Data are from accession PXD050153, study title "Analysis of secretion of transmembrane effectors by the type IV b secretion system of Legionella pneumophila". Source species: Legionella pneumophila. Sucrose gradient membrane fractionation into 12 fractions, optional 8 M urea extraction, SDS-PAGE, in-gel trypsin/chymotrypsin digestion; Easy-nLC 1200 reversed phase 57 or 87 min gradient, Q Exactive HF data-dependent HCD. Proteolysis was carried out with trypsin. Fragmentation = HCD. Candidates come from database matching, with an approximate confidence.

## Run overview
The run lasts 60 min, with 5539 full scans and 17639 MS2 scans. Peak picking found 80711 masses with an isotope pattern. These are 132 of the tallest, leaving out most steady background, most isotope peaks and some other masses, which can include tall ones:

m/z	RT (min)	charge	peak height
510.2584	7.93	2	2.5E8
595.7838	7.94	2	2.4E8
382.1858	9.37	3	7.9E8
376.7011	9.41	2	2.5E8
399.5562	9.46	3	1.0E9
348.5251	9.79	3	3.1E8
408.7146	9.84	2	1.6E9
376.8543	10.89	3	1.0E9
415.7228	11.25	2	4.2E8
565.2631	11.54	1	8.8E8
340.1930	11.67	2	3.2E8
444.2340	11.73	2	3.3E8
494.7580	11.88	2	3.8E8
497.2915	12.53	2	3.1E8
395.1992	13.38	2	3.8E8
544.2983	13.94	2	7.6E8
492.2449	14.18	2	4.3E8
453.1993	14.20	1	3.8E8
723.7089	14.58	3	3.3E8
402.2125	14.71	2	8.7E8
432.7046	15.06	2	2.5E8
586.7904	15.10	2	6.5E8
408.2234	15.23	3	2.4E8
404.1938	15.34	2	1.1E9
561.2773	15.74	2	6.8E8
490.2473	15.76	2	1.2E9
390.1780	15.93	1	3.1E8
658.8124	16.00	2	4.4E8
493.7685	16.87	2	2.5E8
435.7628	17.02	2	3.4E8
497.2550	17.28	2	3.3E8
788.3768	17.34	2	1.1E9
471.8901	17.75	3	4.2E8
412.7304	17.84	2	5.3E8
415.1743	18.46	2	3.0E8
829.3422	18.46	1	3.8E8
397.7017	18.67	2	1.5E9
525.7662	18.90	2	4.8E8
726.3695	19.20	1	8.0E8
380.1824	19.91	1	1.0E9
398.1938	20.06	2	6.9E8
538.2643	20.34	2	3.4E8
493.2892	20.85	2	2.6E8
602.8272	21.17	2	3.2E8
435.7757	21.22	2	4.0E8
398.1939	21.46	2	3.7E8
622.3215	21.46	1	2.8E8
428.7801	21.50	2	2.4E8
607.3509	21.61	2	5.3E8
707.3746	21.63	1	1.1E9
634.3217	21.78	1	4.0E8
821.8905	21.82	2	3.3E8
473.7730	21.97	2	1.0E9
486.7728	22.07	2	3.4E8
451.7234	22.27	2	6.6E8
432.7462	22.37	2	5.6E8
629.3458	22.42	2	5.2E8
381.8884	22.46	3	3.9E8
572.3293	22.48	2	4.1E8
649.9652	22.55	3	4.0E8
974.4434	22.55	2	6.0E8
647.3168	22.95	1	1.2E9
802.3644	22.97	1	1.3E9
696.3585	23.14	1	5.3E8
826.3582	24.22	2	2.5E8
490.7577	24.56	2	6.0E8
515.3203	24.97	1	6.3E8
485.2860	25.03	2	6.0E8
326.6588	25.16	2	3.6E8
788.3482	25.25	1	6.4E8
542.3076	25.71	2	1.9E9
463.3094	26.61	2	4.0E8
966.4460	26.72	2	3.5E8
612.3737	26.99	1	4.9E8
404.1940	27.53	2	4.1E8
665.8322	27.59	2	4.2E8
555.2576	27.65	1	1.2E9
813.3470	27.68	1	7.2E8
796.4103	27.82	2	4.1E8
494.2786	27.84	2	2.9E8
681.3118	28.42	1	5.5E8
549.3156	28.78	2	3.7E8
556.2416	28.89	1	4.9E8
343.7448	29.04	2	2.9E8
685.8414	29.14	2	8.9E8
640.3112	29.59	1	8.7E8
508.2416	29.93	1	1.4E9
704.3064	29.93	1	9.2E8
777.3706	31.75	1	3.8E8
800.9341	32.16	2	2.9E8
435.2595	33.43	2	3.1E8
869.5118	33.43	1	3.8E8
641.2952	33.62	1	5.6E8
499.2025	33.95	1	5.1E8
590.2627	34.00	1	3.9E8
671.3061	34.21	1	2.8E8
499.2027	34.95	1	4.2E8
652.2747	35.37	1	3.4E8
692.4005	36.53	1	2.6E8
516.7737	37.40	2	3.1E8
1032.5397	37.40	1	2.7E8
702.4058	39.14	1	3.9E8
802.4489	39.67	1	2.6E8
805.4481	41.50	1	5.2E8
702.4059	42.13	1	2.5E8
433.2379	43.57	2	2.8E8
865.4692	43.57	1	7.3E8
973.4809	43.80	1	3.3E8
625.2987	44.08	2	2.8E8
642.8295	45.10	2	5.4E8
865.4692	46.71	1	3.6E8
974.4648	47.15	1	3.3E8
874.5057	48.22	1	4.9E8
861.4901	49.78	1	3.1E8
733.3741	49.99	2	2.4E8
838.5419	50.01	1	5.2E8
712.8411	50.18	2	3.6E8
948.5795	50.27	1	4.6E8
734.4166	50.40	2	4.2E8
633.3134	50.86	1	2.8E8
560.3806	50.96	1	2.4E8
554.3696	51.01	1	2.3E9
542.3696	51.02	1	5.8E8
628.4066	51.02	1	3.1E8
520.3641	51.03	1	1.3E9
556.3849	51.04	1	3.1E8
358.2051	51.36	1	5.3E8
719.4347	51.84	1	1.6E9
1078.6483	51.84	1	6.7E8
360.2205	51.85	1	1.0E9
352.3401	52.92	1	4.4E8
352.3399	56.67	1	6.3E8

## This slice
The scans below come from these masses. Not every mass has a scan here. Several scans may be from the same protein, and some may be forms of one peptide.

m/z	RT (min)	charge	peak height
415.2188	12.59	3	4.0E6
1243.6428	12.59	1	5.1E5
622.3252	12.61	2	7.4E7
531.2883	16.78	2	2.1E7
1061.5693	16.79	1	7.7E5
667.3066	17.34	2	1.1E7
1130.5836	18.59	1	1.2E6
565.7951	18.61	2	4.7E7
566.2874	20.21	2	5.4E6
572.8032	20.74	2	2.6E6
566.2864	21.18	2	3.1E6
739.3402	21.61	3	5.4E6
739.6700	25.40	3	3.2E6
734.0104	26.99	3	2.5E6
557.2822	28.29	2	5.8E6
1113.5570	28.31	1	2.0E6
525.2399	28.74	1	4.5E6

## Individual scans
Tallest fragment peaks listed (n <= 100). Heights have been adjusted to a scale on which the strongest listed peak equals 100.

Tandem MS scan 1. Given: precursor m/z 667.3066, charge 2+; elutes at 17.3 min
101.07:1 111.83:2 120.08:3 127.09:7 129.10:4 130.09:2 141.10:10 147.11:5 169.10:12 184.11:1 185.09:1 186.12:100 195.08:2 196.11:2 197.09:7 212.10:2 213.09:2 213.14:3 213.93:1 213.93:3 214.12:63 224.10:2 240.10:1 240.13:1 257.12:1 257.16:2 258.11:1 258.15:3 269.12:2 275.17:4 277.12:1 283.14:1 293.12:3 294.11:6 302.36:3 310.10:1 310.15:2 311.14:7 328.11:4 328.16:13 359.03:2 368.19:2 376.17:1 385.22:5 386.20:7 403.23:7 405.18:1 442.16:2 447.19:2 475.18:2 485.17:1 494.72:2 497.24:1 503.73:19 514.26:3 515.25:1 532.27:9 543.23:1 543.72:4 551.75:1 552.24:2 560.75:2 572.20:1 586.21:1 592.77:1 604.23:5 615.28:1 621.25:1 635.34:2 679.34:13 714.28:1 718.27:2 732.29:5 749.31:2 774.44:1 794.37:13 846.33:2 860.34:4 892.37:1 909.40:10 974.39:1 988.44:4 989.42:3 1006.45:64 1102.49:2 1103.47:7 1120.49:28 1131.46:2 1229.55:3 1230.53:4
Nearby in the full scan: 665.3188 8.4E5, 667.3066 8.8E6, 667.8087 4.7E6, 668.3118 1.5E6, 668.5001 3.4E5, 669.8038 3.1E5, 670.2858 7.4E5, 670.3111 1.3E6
Proposed peptides:
  NVNPDDFEQQK	0.99
Peak labels: y1 147.11, y2 275.17, y3 403.23, y4 532.27, y5 679.34, y6 794.37, y7 909.40, y8 1006.45, y8++ 503.73, y9 1120.49, y9++ 560.75, b2 214.12, b3 328.16, y1-H2O 129.10, y1-NH3 130.09, y2-H2O 257.16, y2-NH3 258.15, y3-H2O 385.22, y3-NH3 386.20, y4-H2O 514.26, y4-NH3 515.25, y7-NH3 892.37, y8-H2O 988.44, y8-NH3 989.42, y8-H2O++ 494.72, y9-H2O 1102.49, y9-NH3 1103.47, y9-H2O++ 551.75, y9-NH3++ 552.24, b2-H2O 196.11, b2-NH3 197.09, b3-H2O 310.15, b3-NH3 311.14, a2 186.12, int NP-CO 184.11, int PD-CO 185.09, int NP 212.10, int PD 213.09, int EQ-H2O 240.10, int QQ 257.12, int EQ 258.11, int FE 277.12, int PDD 328.11, int FEQ 405.18, int NPDD 442.16, int PDDF 475.18, int PDDFE 604.23, int PDDFEQ 732.29, immonium Q 101.07, immonium F 120.08

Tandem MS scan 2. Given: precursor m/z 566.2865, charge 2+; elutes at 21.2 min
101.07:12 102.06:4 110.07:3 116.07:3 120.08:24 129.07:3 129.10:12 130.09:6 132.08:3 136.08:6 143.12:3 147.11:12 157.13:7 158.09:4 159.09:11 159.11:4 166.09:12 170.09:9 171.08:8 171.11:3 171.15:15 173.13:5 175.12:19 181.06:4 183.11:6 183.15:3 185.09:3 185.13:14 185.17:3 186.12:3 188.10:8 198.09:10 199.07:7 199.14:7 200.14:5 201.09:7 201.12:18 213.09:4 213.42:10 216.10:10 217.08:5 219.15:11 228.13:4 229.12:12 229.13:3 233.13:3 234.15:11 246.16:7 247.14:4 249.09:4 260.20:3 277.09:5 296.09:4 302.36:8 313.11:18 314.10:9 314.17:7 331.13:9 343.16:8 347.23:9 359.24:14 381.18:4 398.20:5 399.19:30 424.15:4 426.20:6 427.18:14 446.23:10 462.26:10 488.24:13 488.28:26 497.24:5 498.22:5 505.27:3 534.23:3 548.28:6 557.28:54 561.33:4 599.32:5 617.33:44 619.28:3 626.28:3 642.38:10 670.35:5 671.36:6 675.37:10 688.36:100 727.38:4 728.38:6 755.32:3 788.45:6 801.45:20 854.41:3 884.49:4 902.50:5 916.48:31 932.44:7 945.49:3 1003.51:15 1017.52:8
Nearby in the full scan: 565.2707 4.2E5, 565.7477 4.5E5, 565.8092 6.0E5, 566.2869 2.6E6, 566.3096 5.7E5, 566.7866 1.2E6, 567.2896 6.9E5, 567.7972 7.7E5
Proposed peptides:
  QSDIAEQ(deam)IAR	0.99
Peak labels: y1 175.12, y2 246.16, y3 359.24, y4 488.28, y5 617.33, y6 688.36, y7 801.45, y8 916.48, y9 1003.51, b2 216.10, b3 331.13, y1-NH3 158.09, y2-NH3 229.13, y5-H2O 599.32, y6-H2O 670.35, b2-H2O 198.09, b2-NH3 199.07, b3-H2O 313.11, b3-NH3 314.10, b4-H2O 426.20, b4-NH3 427.18, b5-H2O 497.24, b5-NH3 498.22, b6-H2O 626.28, b7-H2O 755.32, a1 101.07, a2 188.10, prec-H2O++ 557.28, int IA-CO 157.13, int IA 185.13, int AE 201.09, int DI-CO 201.12, int DI 229.12, int IAE 314.17, immonium E 102.06

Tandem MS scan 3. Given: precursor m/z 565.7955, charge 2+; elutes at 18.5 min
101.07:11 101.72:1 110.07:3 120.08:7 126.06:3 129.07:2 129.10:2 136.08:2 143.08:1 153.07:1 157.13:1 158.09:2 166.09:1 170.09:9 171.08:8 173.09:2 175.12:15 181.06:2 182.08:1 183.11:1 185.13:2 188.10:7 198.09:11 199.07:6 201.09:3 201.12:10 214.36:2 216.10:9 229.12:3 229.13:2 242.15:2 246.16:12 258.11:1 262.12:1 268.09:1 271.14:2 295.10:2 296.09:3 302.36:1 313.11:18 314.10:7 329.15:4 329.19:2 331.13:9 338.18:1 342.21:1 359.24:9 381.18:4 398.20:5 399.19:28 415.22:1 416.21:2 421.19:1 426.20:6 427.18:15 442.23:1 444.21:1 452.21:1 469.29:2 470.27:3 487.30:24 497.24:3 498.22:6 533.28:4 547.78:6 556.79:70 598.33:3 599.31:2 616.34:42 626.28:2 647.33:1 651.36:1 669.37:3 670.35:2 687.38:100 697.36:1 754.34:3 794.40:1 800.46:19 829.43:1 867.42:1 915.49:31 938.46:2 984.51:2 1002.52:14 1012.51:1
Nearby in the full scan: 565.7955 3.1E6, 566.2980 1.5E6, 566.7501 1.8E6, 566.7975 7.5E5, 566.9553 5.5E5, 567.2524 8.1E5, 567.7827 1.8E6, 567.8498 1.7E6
Relative to scan 2, this peptide measures about 0.98 Da lighter. The peaks in common include scan 2's b2, b3, y1, y2 and y3. Shifted by that mass: that scan's y4 to 487.30, y5 to 616.34, y6 to 687.38, y7 to 800.46, y8 to 915.49.
Proposed peptides:
  QSDIAEQIAR	0.99
Peak labels: y1 175.12, y2 246.16, y3 359.24, y4 487.30, y5 616.34, y6 687.38, y7 800.46, y8 915.49, y9 1002.52, b2 216.10, b3 331.13, b4 444.21, y1-NH3 158.09, y2-NH3 229.13, y3-NH3 342.21, y4-H2O 469.29, y4-NH3 470.27, y5-H2O 598.33, y5-NH3 599.31, y6-H2O 669.37, y6-NH3 670.35, y9-H2O 984.51, b2-H2O 198.09, b2-NH3 199.07, b3-H2O 313.11, b3-NH3 314.10, b4-H2O 426.20, b4-NH3 427.18, b5-H2O 497.24, b5-NH3 498.22, b6-H2O 626.28, b7-H2O 754.34, b8-H2O 867.42, b9-H2O 938.46, a1 101.07, a2 188.10, a4 416.21, prec-H2O++ 556.79, int IA-CO 157.13, int AE-CO 173.09, int IA 185.13, int AE 201.09, int DI-CO 201.12, int DI 229.12, int QI 242.15, int EQ 258.11, int AEQ 329.15, int IAEQ 442.23

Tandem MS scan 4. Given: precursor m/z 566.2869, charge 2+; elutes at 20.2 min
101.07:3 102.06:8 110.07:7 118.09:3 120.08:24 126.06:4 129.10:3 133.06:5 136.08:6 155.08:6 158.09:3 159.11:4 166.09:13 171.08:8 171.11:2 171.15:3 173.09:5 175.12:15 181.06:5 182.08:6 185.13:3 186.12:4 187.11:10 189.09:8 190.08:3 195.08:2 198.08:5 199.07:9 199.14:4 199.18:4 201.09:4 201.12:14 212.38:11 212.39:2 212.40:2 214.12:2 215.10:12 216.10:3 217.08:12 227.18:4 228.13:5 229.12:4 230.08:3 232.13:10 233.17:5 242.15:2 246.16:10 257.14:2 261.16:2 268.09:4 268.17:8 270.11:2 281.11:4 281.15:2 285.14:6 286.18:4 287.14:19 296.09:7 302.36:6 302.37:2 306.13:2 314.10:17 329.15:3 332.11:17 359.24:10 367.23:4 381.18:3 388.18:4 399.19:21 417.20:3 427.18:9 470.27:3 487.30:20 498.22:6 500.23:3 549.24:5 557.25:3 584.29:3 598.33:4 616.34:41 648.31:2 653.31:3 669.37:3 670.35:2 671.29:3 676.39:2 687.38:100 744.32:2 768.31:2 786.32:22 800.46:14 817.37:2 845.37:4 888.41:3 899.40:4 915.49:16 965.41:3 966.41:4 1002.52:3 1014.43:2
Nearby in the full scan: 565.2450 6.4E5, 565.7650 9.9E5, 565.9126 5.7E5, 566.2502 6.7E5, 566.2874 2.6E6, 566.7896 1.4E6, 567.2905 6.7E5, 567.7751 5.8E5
Same precursor as scan 2. A modification may sit on another residue here, which would move the fragments between the two sites. Shared peaks include scan 2's y1, y2 and y3.
Proposed peptides:
  Q(deam)SDIAEQIAR	0.99
Peak labels: y1 175.12, y2 246.16, y3 359.24, y4 487.30, y5 616.34, y6 687.38, y7 800.46, y8 915.49, y9 1002.52, b2 217.08, b3 332.11, y1-NH3 158.09, y4-NH3 470.27, y5-H2O 598.33, y6-H2O 669.37, y6-NH3 670.35, b2-H2O 199.07, b3-H2O 314.10, b4-H2O 427.18, b5-H2O 498.22, a1 102.06, a2 189.09, int AE-CO 173.09, int IA 185.13, int AE 201.09, int DI-CO 201.12, int DI 229.12, int QI 242.15, int AEQ 329.15, immonium Q 101.07

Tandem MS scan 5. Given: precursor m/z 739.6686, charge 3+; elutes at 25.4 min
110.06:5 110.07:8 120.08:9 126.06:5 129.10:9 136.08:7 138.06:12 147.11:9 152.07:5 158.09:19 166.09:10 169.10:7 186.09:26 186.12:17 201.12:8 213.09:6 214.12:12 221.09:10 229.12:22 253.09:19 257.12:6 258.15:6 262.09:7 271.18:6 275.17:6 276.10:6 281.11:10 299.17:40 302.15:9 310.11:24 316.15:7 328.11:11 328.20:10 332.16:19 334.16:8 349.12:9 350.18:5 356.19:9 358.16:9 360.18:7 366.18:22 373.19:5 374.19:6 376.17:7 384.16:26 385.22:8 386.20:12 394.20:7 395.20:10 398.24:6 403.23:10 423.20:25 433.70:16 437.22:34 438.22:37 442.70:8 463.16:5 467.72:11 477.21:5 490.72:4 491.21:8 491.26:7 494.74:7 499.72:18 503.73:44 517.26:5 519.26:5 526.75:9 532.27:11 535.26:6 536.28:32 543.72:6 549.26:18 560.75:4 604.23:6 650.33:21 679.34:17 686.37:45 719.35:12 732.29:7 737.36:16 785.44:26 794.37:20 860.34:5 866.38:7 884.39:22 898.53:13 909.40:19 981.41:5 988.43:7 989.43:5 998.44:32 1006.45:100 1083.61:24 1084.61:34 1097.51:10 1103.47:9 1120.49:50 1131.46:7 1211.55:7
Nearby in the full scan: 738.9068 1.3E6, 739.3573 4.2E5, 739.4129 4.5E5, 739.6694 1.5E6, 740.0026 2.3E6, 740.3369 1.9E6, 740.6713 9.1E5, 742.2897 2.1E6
Relative to scan 1, this peptide measures about 883.39 Da heavier. Recurring here: that scan's y4, y5, y6, y7, y8, y8++, y9 and y9++. Moved by the same mass: scan 1's b2 to 1097.51 (b10 here), b3 to 1211.55 (b11 here).
Proposed peptides:
  N(deam)GHIINSM(ox)NVNPDDFEQQK	0.90
Peak labels: y1 147.11, y2 275.17, y3 403.23, y4 532.27, y5 679.34, y6 794.37, y7 909.40, y8 1006.45, y8++ 503.73, y9 1120.49, y9++ 560.75, b3 310.11, b4 423.20, b5 536.28, b6 650.33, b7 737.36, b8 884.39, b8++ 442.70, b9 998.44, b9++ 499.72, b10 1097.51, b10++ 549.26, b11 1211.55, y1-H2O 129.10, y2-NH3 258.15, y3-H2O 385.22, y3-NH3 386.20, y8-H2O 988.43, y8-NH3 989.43, y9-NH3 1103.47, b5-NH3 519.26, b7-H2O 719.35, b7-H2O++ 360.18, b8-H2O 866.38, b8-H2O++ 433.70, b9-NH3 981.41, b9-H2O++ 490.72, b9-NH3++ 491.21, a4 395.20, int NV-CO 186.12, int PD 213.09, int NV 214.12, int QQ 257.12, int M(ox)N 262.09, int PDD 328.11, int NSM(ox) 349.12, int NSM(ox)N 463.16, int PDDFE 604.23, int PDDFEQ 732.29, immonium H 110.07, immonium F 120.08

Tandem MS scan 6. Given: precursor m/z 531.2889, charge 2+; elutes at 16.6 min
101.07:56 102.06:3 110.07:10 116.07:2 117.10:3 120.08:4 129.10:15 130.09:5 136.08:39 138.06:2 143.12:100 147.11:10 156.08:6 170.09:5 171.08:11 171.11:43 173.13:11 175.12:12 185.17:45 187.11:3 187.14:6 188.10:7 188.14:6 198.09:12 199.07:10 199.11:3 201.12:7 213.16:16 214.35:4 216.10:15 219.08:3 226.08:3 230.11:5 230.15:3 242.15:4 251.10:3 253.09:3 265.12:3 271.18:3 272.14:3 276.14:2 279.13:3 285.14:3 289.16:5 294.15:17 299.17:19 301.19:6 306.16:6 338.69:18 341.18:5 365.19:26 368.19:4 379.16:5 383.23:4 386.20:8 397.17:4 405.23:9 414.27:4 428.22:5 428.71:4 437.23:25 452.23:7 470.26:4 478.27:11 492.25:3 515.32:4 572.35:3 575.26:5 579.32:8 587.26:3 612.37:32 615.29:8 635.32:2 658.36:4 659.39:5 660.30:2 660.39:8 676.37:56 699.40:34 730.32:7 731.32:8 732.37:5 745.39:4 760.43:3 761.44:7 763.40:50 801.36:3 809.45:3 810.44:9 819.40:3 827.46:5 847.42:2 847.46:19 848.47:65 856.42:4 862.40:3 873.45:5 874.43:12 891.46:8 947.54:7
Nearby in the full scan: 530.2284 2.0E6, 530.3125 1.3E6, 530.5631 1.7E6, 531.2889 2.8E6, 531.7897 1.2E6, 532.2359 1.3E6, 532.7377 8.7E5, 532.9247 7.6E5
Proposed peptides:
  GLQSPTLAM(ox)K	0.99
Peak labels: y1 147.11, y2 294.15, y3 365.19, y4 478.27, y5 579.32, y6 676.37, y6++ 338.69, y7 763.40, y8 891.46, b2 171.11, b3 299.17, b4 386.20, y1-H2O 129.10, y1-NH3 130.09, y2-CH4SO 230.15, y2-H2O 276.14, y3-CH4SO 301.19, y4-CH4SO 414.27, y5-CH4SO 515.32, y6-CH4SO 612.37, y6-H2O 658.36, y7-CH4SO 699.40, y7-H2O 745.39, y8-CH4SO 827.46, y8-H2O 873.45, y8-NH3 874.43, y8-H2O++ 437.23, b4-H2O 368.19, a2 143.12, a3 271.18, int PTLA 383.23, immonium Q 101.07
Probably mixed in: IVSTSANIVR/2 at m/z 530.31, with y1 175.12, b2 213.16, y5 572.35, y6 659.39, y7 760.43, y8 847.46

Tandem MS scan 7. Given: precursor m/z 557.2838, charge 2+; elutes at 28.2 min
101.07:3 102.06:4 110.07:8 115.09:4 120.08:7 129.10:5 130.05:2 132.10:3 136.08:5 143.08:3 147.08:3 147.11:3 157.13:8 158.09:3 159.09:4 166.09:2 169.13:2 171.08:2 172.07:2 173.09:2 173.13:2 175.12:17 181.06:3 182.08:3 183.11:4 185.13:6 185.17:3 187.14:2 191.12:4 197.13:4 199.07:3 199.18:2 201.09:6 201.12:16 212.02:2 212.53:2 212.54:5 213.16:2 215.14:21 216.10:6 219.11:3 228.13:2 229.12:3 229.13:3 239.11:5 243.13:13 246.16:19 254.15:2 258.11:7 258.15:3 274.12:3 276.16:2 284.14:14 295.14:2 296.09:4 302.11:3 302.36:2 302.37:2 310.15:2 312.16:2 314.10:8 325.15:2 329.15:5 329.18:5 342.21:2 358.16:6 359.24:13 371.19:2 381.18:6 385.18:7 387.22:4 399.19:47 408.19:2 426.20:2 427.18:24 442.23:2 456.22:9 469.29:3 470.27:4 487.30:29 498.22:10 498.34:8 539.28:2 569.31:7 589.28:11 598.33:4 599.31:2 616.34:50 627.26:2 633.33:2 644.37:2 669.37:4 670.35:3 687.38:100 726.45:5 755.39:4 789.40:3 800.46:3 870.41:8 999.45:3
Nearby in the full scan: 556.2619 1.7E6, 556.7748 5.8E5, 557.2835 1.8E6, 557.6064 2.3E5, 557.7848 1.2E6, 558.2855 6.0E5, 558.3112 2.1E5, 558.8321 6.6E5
Compared with scan 3, the neutral mass is about 17.02 Da lighter. Shared peaks include that scan's y1, y2, y3, y4, y5, y6 and y7. Shifted by that mass: scan 3's b2 to 199.07, b3 to 314.10, b4 to 427.18.
Proposed peptides:
  (pyro)-QSDIAEQIAR	0.99
Peak labels: y1 175.12, y2 246.16, y3 359.24, y4 487.30, y5 616.34, y6 687.38, y7 800.46, b2 199.07, b3 314.10, b4 427.18, b5 498.22, b6 627.26, y1-NH3 158.09, y2-NH3 229.13, y3-NH3 342.21, y4-H2O 469.29, y4-NH3 470.27, y5-H2O 598.33, y5-NH3 599.31, y6-H2O 669.37, y6-NH3 670.35, b2-H2O 181.06, b3-H2O 296.09, a2 171.08, a4 399.19, int IA-CO 157.13, int AE-CO 173.09, int IA 185.13, int AE 201.09, int DI-CO 201.12, int DI 229.12, int EQ 258.11, int AEQ 329.15, int EQI 371.19, int IAEQ 442.23, immonium Q 101.07, immonium E 102.06

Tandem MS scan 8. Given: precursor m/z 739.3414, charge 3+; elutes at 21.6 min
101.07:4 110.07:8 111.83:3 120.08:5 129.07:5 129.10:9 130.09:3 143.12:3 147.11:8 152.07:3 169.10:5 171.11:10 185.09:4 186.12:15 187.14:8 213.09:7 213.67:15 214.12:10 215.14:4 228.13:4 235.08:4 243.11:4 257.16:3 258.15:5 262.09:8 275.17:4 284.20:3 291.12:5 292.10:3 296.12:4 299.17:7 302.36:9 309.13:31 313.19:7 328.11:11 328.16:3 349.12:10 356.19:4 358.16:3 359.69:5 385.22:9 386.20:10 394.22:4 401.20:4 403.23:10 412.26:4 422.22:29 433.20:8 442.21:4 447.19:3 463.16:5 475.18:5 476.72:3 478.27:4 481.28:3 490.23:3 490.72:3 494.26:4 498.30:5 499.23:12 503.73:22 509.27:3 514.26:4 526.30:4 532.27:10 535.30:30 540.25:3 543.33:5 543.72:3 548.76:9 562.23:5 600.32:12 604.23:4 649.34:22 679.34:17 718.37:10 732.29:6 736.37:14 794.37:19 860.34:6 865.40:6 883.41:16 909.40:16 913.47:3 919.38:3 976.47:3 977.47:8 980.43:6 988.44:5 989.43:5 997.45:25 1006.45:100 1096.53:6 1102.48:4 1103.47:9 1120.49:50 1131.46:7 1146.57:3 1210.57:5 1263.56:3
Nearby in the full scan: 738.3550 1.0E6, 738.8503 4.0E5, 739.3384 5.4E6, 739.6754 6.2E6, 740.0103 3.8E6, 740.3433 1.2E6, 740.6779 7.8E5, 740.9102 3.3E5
Compared with scan 5, this peptide measures about 0.98 Da lighter. The peaks in common include that scan's y3, y4, y5, y6, y7, y8, y8++ and y9. Shifted by that mass: that scan's b3 to 309.13, b4 to 422.22, b5 to 535.30, b6 to 649.34, b7 to 736.37.
Proposed peptides:
  NGHIINSM(ox)NVNPDDFEQQK	0.99
Peak labels: y1 147.11, y2 275.17, y3 403.23, y4 532.27, y5 679.34, y6 794.37, y7 909.40, y8 1006.45, y8++ 503.73, y9 1120.49, b3 309.13, b4 422.22, b5 535.30, b6 649.34, b7 736.37, b8 883.41, b8++ 442.21, b9 997.45, b9++ 499.23, b10 1096.53, b10++ 548.76, b11 1210.57, y1-H2O 129.10, y1-NH3 130.09, y2-H2O 257.16, y2-NH3 258.15, y3-H2O 385.22, y3-NH3 386.20, y4-H2O 514.26, y8-H2O 988.44, y8-NH3 989.43, y9-H2O 1102.48, y9-NH3 1103.47, b3-H2O 291.12, b3-NH3 292.10, b7-H2O 718.37, b7-H2O++ 359.69, b8-H2O 865.40, b8-H2O++ 433.20, b9-NH3 980.43, b9-H2O++ 490.23, b9-NH3++ 490.72, b10-NH3++ 540.25, b11-CH4SO 1146.57, a4 394.22, int PD-CO 185.09, int NV-CO 186.12, int PD 213.09, int NV 214.12, int IN 228.13, int SM(ox) 235.08, int M(ox)N 262.09, int PDD 328.11, int NVN 328.16, int NSM(ox) 349.12, int NSM(ox)N 463.16, int PDDF 475.18, int PDDFE 604.23, int PDDFEQ 732.29, immonium Q 101.07, immonium H 110.07, immonium F 120.08

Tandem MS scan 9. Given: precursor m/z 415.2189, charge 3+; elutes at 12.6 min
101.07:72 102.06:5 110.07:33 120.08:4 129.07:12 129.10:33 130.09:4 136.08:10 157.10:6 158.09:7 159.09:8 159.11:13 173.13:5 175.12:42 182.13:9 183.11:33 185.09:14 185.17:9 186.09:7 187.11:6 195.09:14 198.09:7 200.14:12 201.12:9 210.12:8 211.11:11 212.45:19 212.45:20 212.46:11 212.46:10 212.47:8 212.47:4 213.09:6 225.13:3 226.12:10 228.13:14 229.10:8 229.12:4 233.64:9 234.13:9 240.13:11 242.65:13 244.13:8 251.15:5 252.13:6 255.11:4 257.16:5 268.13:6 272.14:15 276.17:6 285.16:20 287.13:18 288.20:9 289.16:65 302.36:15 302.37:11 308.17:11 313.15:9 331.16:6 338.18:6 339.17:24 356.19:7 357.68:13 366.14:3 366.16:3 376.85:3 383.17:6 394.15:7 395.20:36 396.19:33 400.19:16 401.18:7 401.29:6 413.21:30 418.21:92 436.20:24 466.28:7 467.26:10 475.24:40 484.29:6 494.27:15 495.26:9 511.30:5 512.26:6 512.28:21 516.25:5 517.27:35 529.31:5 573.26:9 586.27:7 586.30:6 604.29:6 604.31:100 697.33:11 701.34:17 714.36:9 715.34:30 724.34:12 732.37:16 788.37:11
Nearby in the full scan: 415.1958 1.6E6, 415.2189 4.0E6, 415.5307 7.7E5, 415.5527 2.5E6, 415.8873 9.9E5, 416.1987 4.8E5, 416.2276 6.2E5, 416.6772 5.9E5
Proposed peptides:
  QVQGVQSVENR	0.99
Peak labels: y1 175.12, y2 289.16, y3 418.21, y4 517.27, y5 604.31, y6 732.37, b2 228.13, b3 356.19, b4 413.21, b5 512.28, y1-NH3 158.09, y2-NH3 272.14, y3-H2O 400.19, y3-NH3 401.18, y5-H2O 586.30, y6-H2O 714.36, y6-NH3 715.34, y6-H2O++ 357.68, b2-H2O 210.12, b2-NH3 211.11, b3-H2O 338.18, b3-NH3 339.17, b4-H2O 395.20, b4-NH3 396.19, b5-H2O 494.27, b5-NH3 495.26, a1 101.07, a2 200.14, a5 484.29, int GV-CO 129.10, int GV 157.10, int SV-CO 159.11, int QG 186.09, int SV 187.11, int VE-CO 201.12, int VE 229.12, int VQG 285.16, immonium E 102.06

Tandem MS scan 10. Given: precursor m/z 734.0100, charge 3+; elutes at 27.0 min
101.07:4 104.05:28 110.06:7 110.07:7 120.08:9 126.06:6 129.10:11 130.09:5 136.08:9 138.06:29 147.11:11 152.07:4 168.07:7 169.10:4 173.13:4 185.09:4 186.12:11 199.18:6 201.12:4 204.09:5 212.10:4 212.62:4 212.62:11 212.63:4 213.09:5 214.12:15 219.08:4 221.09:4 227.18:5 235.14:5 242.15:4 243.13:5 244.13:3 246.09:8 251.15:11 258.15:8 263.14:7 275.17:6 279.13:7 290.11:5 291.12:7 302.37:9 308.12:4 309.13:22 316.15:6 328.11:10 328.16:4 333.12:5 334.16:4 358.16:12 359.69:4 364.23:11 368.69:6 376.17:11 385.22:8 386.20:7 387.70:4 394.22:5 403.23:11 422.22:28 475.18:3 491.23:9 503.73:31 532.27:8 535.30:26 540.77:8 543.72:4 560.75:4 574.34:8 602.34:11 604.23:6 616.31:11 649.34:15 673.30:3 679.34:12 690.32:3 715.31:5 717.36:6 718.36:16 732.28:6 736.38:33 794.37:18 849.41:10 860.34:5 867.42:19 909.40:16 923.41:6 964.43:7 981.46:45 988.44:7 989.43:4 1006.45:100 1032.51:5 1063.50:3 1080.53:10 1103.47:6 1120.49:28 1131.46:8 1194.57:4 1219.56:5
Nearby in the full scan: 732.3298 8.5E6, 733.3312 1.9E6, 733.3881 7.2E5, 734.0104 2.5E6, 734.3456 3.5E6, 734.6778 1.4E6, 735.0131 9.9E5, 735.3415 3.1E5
Relative to scan 8, the neutral mass is about 15.99 Da lighter. The peaks in common include scan 8's y3, y4, y5, y6, y7, y8, y8++ and y9. Shifted by that mass, divided by the ion's charge: scan 8's b8 to 867.42, b9 to 981.46, b9++ to 491.23, b10 to 1080.53, b10++ to 540.77.
Proposed peptides:
  NGHIINSMNVNPDDFEQQK	0.99
Peak labels: y1 147.11, y2 275.17, y3 403.23, y4 532.27, y5 679.34, y6 794.37, y7 909.40, y8 1006.45, y8++ 503.73, y9 1120.49, y9++ 560.75, y10 1219.56, b3 309.13, b4 422.22, b5 535.30, b6 649.34, b7 736.38, b7++ 368.69, b8 867.42, b9 981.46, b9++ 491.23, b10 1080.53, b10++ 540.77, b11 1194.57, y1-H2O 129.10, y1-NH3 130.09, y2-NH3 258.15, y3-H2O 385.22, y3-NH3 386.20, y8-H2O 988.44, y8-NH3 989.43, y9-NH3 1103.47, b3-H2O 291.12, b7-H2O 718.36, b7-H2O++ 359.69, b8-H2O 849.41, b9-NH3 964.43, b10-NH3 1063.50, a4 394.22, int PD-CO 185.09, int NV-CO 186.12, int II-CO 199.18, int NP 212.10, int PD 213.09, int NV 214.12, int SM 219.08, int II 227.18, int MN 246.09, int HI 251.15, int PDD 328.11, int NVN 328.16, int NSM 333.12, int HII 364.23, int PDDF 475.18, int PDDFE 604.23, int PDDFEQ 732.28, immonium Q 101.07, immonium M 104.05, immonium H 110.07, immonium F 120.08

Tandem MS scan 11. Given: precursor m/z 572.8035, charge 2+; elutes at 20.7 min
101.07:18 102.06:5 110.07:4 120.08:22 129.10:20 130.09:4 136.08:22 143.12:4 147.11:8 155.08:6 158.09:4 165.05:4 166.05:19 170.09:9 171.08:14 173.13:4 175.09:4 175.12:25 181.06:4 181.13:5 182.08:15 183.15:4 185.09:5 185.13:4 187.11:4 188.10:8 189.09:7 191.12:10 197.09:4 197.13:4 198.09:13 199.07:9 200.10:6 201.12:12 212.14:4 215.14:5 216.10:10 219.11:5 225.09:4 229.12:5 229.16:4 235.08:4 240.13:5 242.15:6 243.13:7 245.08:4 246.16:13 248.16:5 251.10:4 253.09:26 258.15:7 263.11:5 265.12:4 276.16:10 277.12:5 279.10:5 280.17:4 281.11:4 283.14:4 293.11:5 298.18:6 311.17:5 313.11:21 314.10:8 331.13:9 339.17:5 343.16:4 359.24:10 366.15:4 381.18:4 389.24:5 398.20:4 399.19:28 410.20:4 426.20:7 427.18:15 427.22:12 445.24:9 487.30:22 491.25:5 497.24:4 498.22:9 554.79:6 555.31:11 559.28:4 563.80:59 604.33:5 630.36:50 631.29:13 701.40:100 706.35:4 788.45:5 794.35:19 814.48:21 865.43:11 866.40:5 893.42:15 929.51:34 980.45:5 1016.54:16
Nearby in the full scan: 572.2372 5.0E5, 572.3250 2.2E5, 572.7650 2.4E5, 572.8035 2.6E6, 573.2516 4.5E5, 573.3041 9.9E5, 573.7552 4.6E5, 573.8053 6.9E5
Relative to scan 3, the neutral mass is about 14.02 Da heavier. Shared peaks include scan 3's b2, b3, y1, y2, y3 and y4. Shifted by that mass: that scan's y5 to 630.36, y6 to 701.40, y7 to 814.48, y8 to 929.51, y9 to 1016.54.
Proposed peptides:
  QSDIAE(me)QIAR	0.90
Peak labels: y1 175.12, y2 246.16, y3 359.24, y4 487.30, y5 630.36, y6 701.40, y7 814.48, y8 929.51, y9 1016.54, b2 216.10, b3 331.13, y1-NH3 158.09, b2-H2O 198.09, b2-NH3 199.07, b3-H2O 313.11, b3-NH3 314.10, b4-H2O 426.20, b4-NH3 427.18, b5-H2O 497.24, b5-NH3 498.22, a1 101.07, a2 188.10, prec-H2O++ 563.80, int IA 185.13, int DI-CO 201.12, int DI 229.12, int QI 242.15, int AE(me)Q 343.16

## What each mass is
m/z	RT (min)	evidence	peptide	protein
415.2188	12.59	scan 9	QVQGVQSVENR	BON domain-containing protein (A0A128Y4Q3)
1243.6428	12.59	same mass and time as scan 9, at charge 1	QVQGVQSVENR	BON domain-containing protein (A0A128Y4Q3)
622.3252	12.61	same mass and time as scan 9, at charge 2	QVQGVQSVENR	BON domain-containing protein (A0A128Y4Q3)
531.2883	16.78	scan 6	GLQSPTLAM(ox)K	pspE
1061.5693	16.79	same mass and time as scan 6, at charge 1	GLQSPTLAM(ox)K	pspE
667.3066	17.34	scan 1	NVNPDDFEQQK	pspE
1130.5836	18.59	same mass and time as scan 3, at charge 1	QSDIAEQIAR	BON domain-containing protein (A0A128Y4Q3)
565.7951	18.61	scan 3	QSDIAEQIAR	BON domain-containing protein (A0A128Y4Q3)
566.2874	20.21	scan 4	Q(deam)SDIAEQIAR	BON domain-containing protein (A0A128Y4Q3)
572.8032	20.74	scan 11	QSDIAE(me)QIAR	BON domain-containing protein (A0A128Y4Q3)
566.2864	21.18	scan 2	QSDIAEQ(deam)IAR	BON domain-containing protein (A0A128Y4Q3)
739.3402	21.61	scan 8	NGHIINSM(ox)NVNPDDFEQQK	pspE
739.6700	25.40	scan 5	N(deam)GHIINSM(ox)NVNPDDFEQQK	pspE
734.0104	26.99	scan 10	NGHIINSMNVNPDDFEQQK	pspE
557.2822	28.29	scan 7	(pyro)-QSDIAEQIAR	BON domain-containing protein (A0A128Y4Q3)
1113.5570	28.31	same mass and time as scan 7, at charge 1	(pyro)-QSDIAEQIAR	BON domain-containing protein (A0A128Y4Q3)
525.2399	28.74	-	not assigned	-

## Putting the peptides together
- Scans 1, 5, 6, 8 and 10: 3 peptides of Rhodanese sulfurtransferase like protein (pspE, A0A131MSK0). These scans cover residues 67-85 and 101-110 of its 139 residues.
- Scans 2, 3, 4, 7, 9 and 11: 2 peptides of BON domain-containing protein (I8Y58_002270, A0A128Y4Q3). These scans cover residues 78-98 of its 103 residues.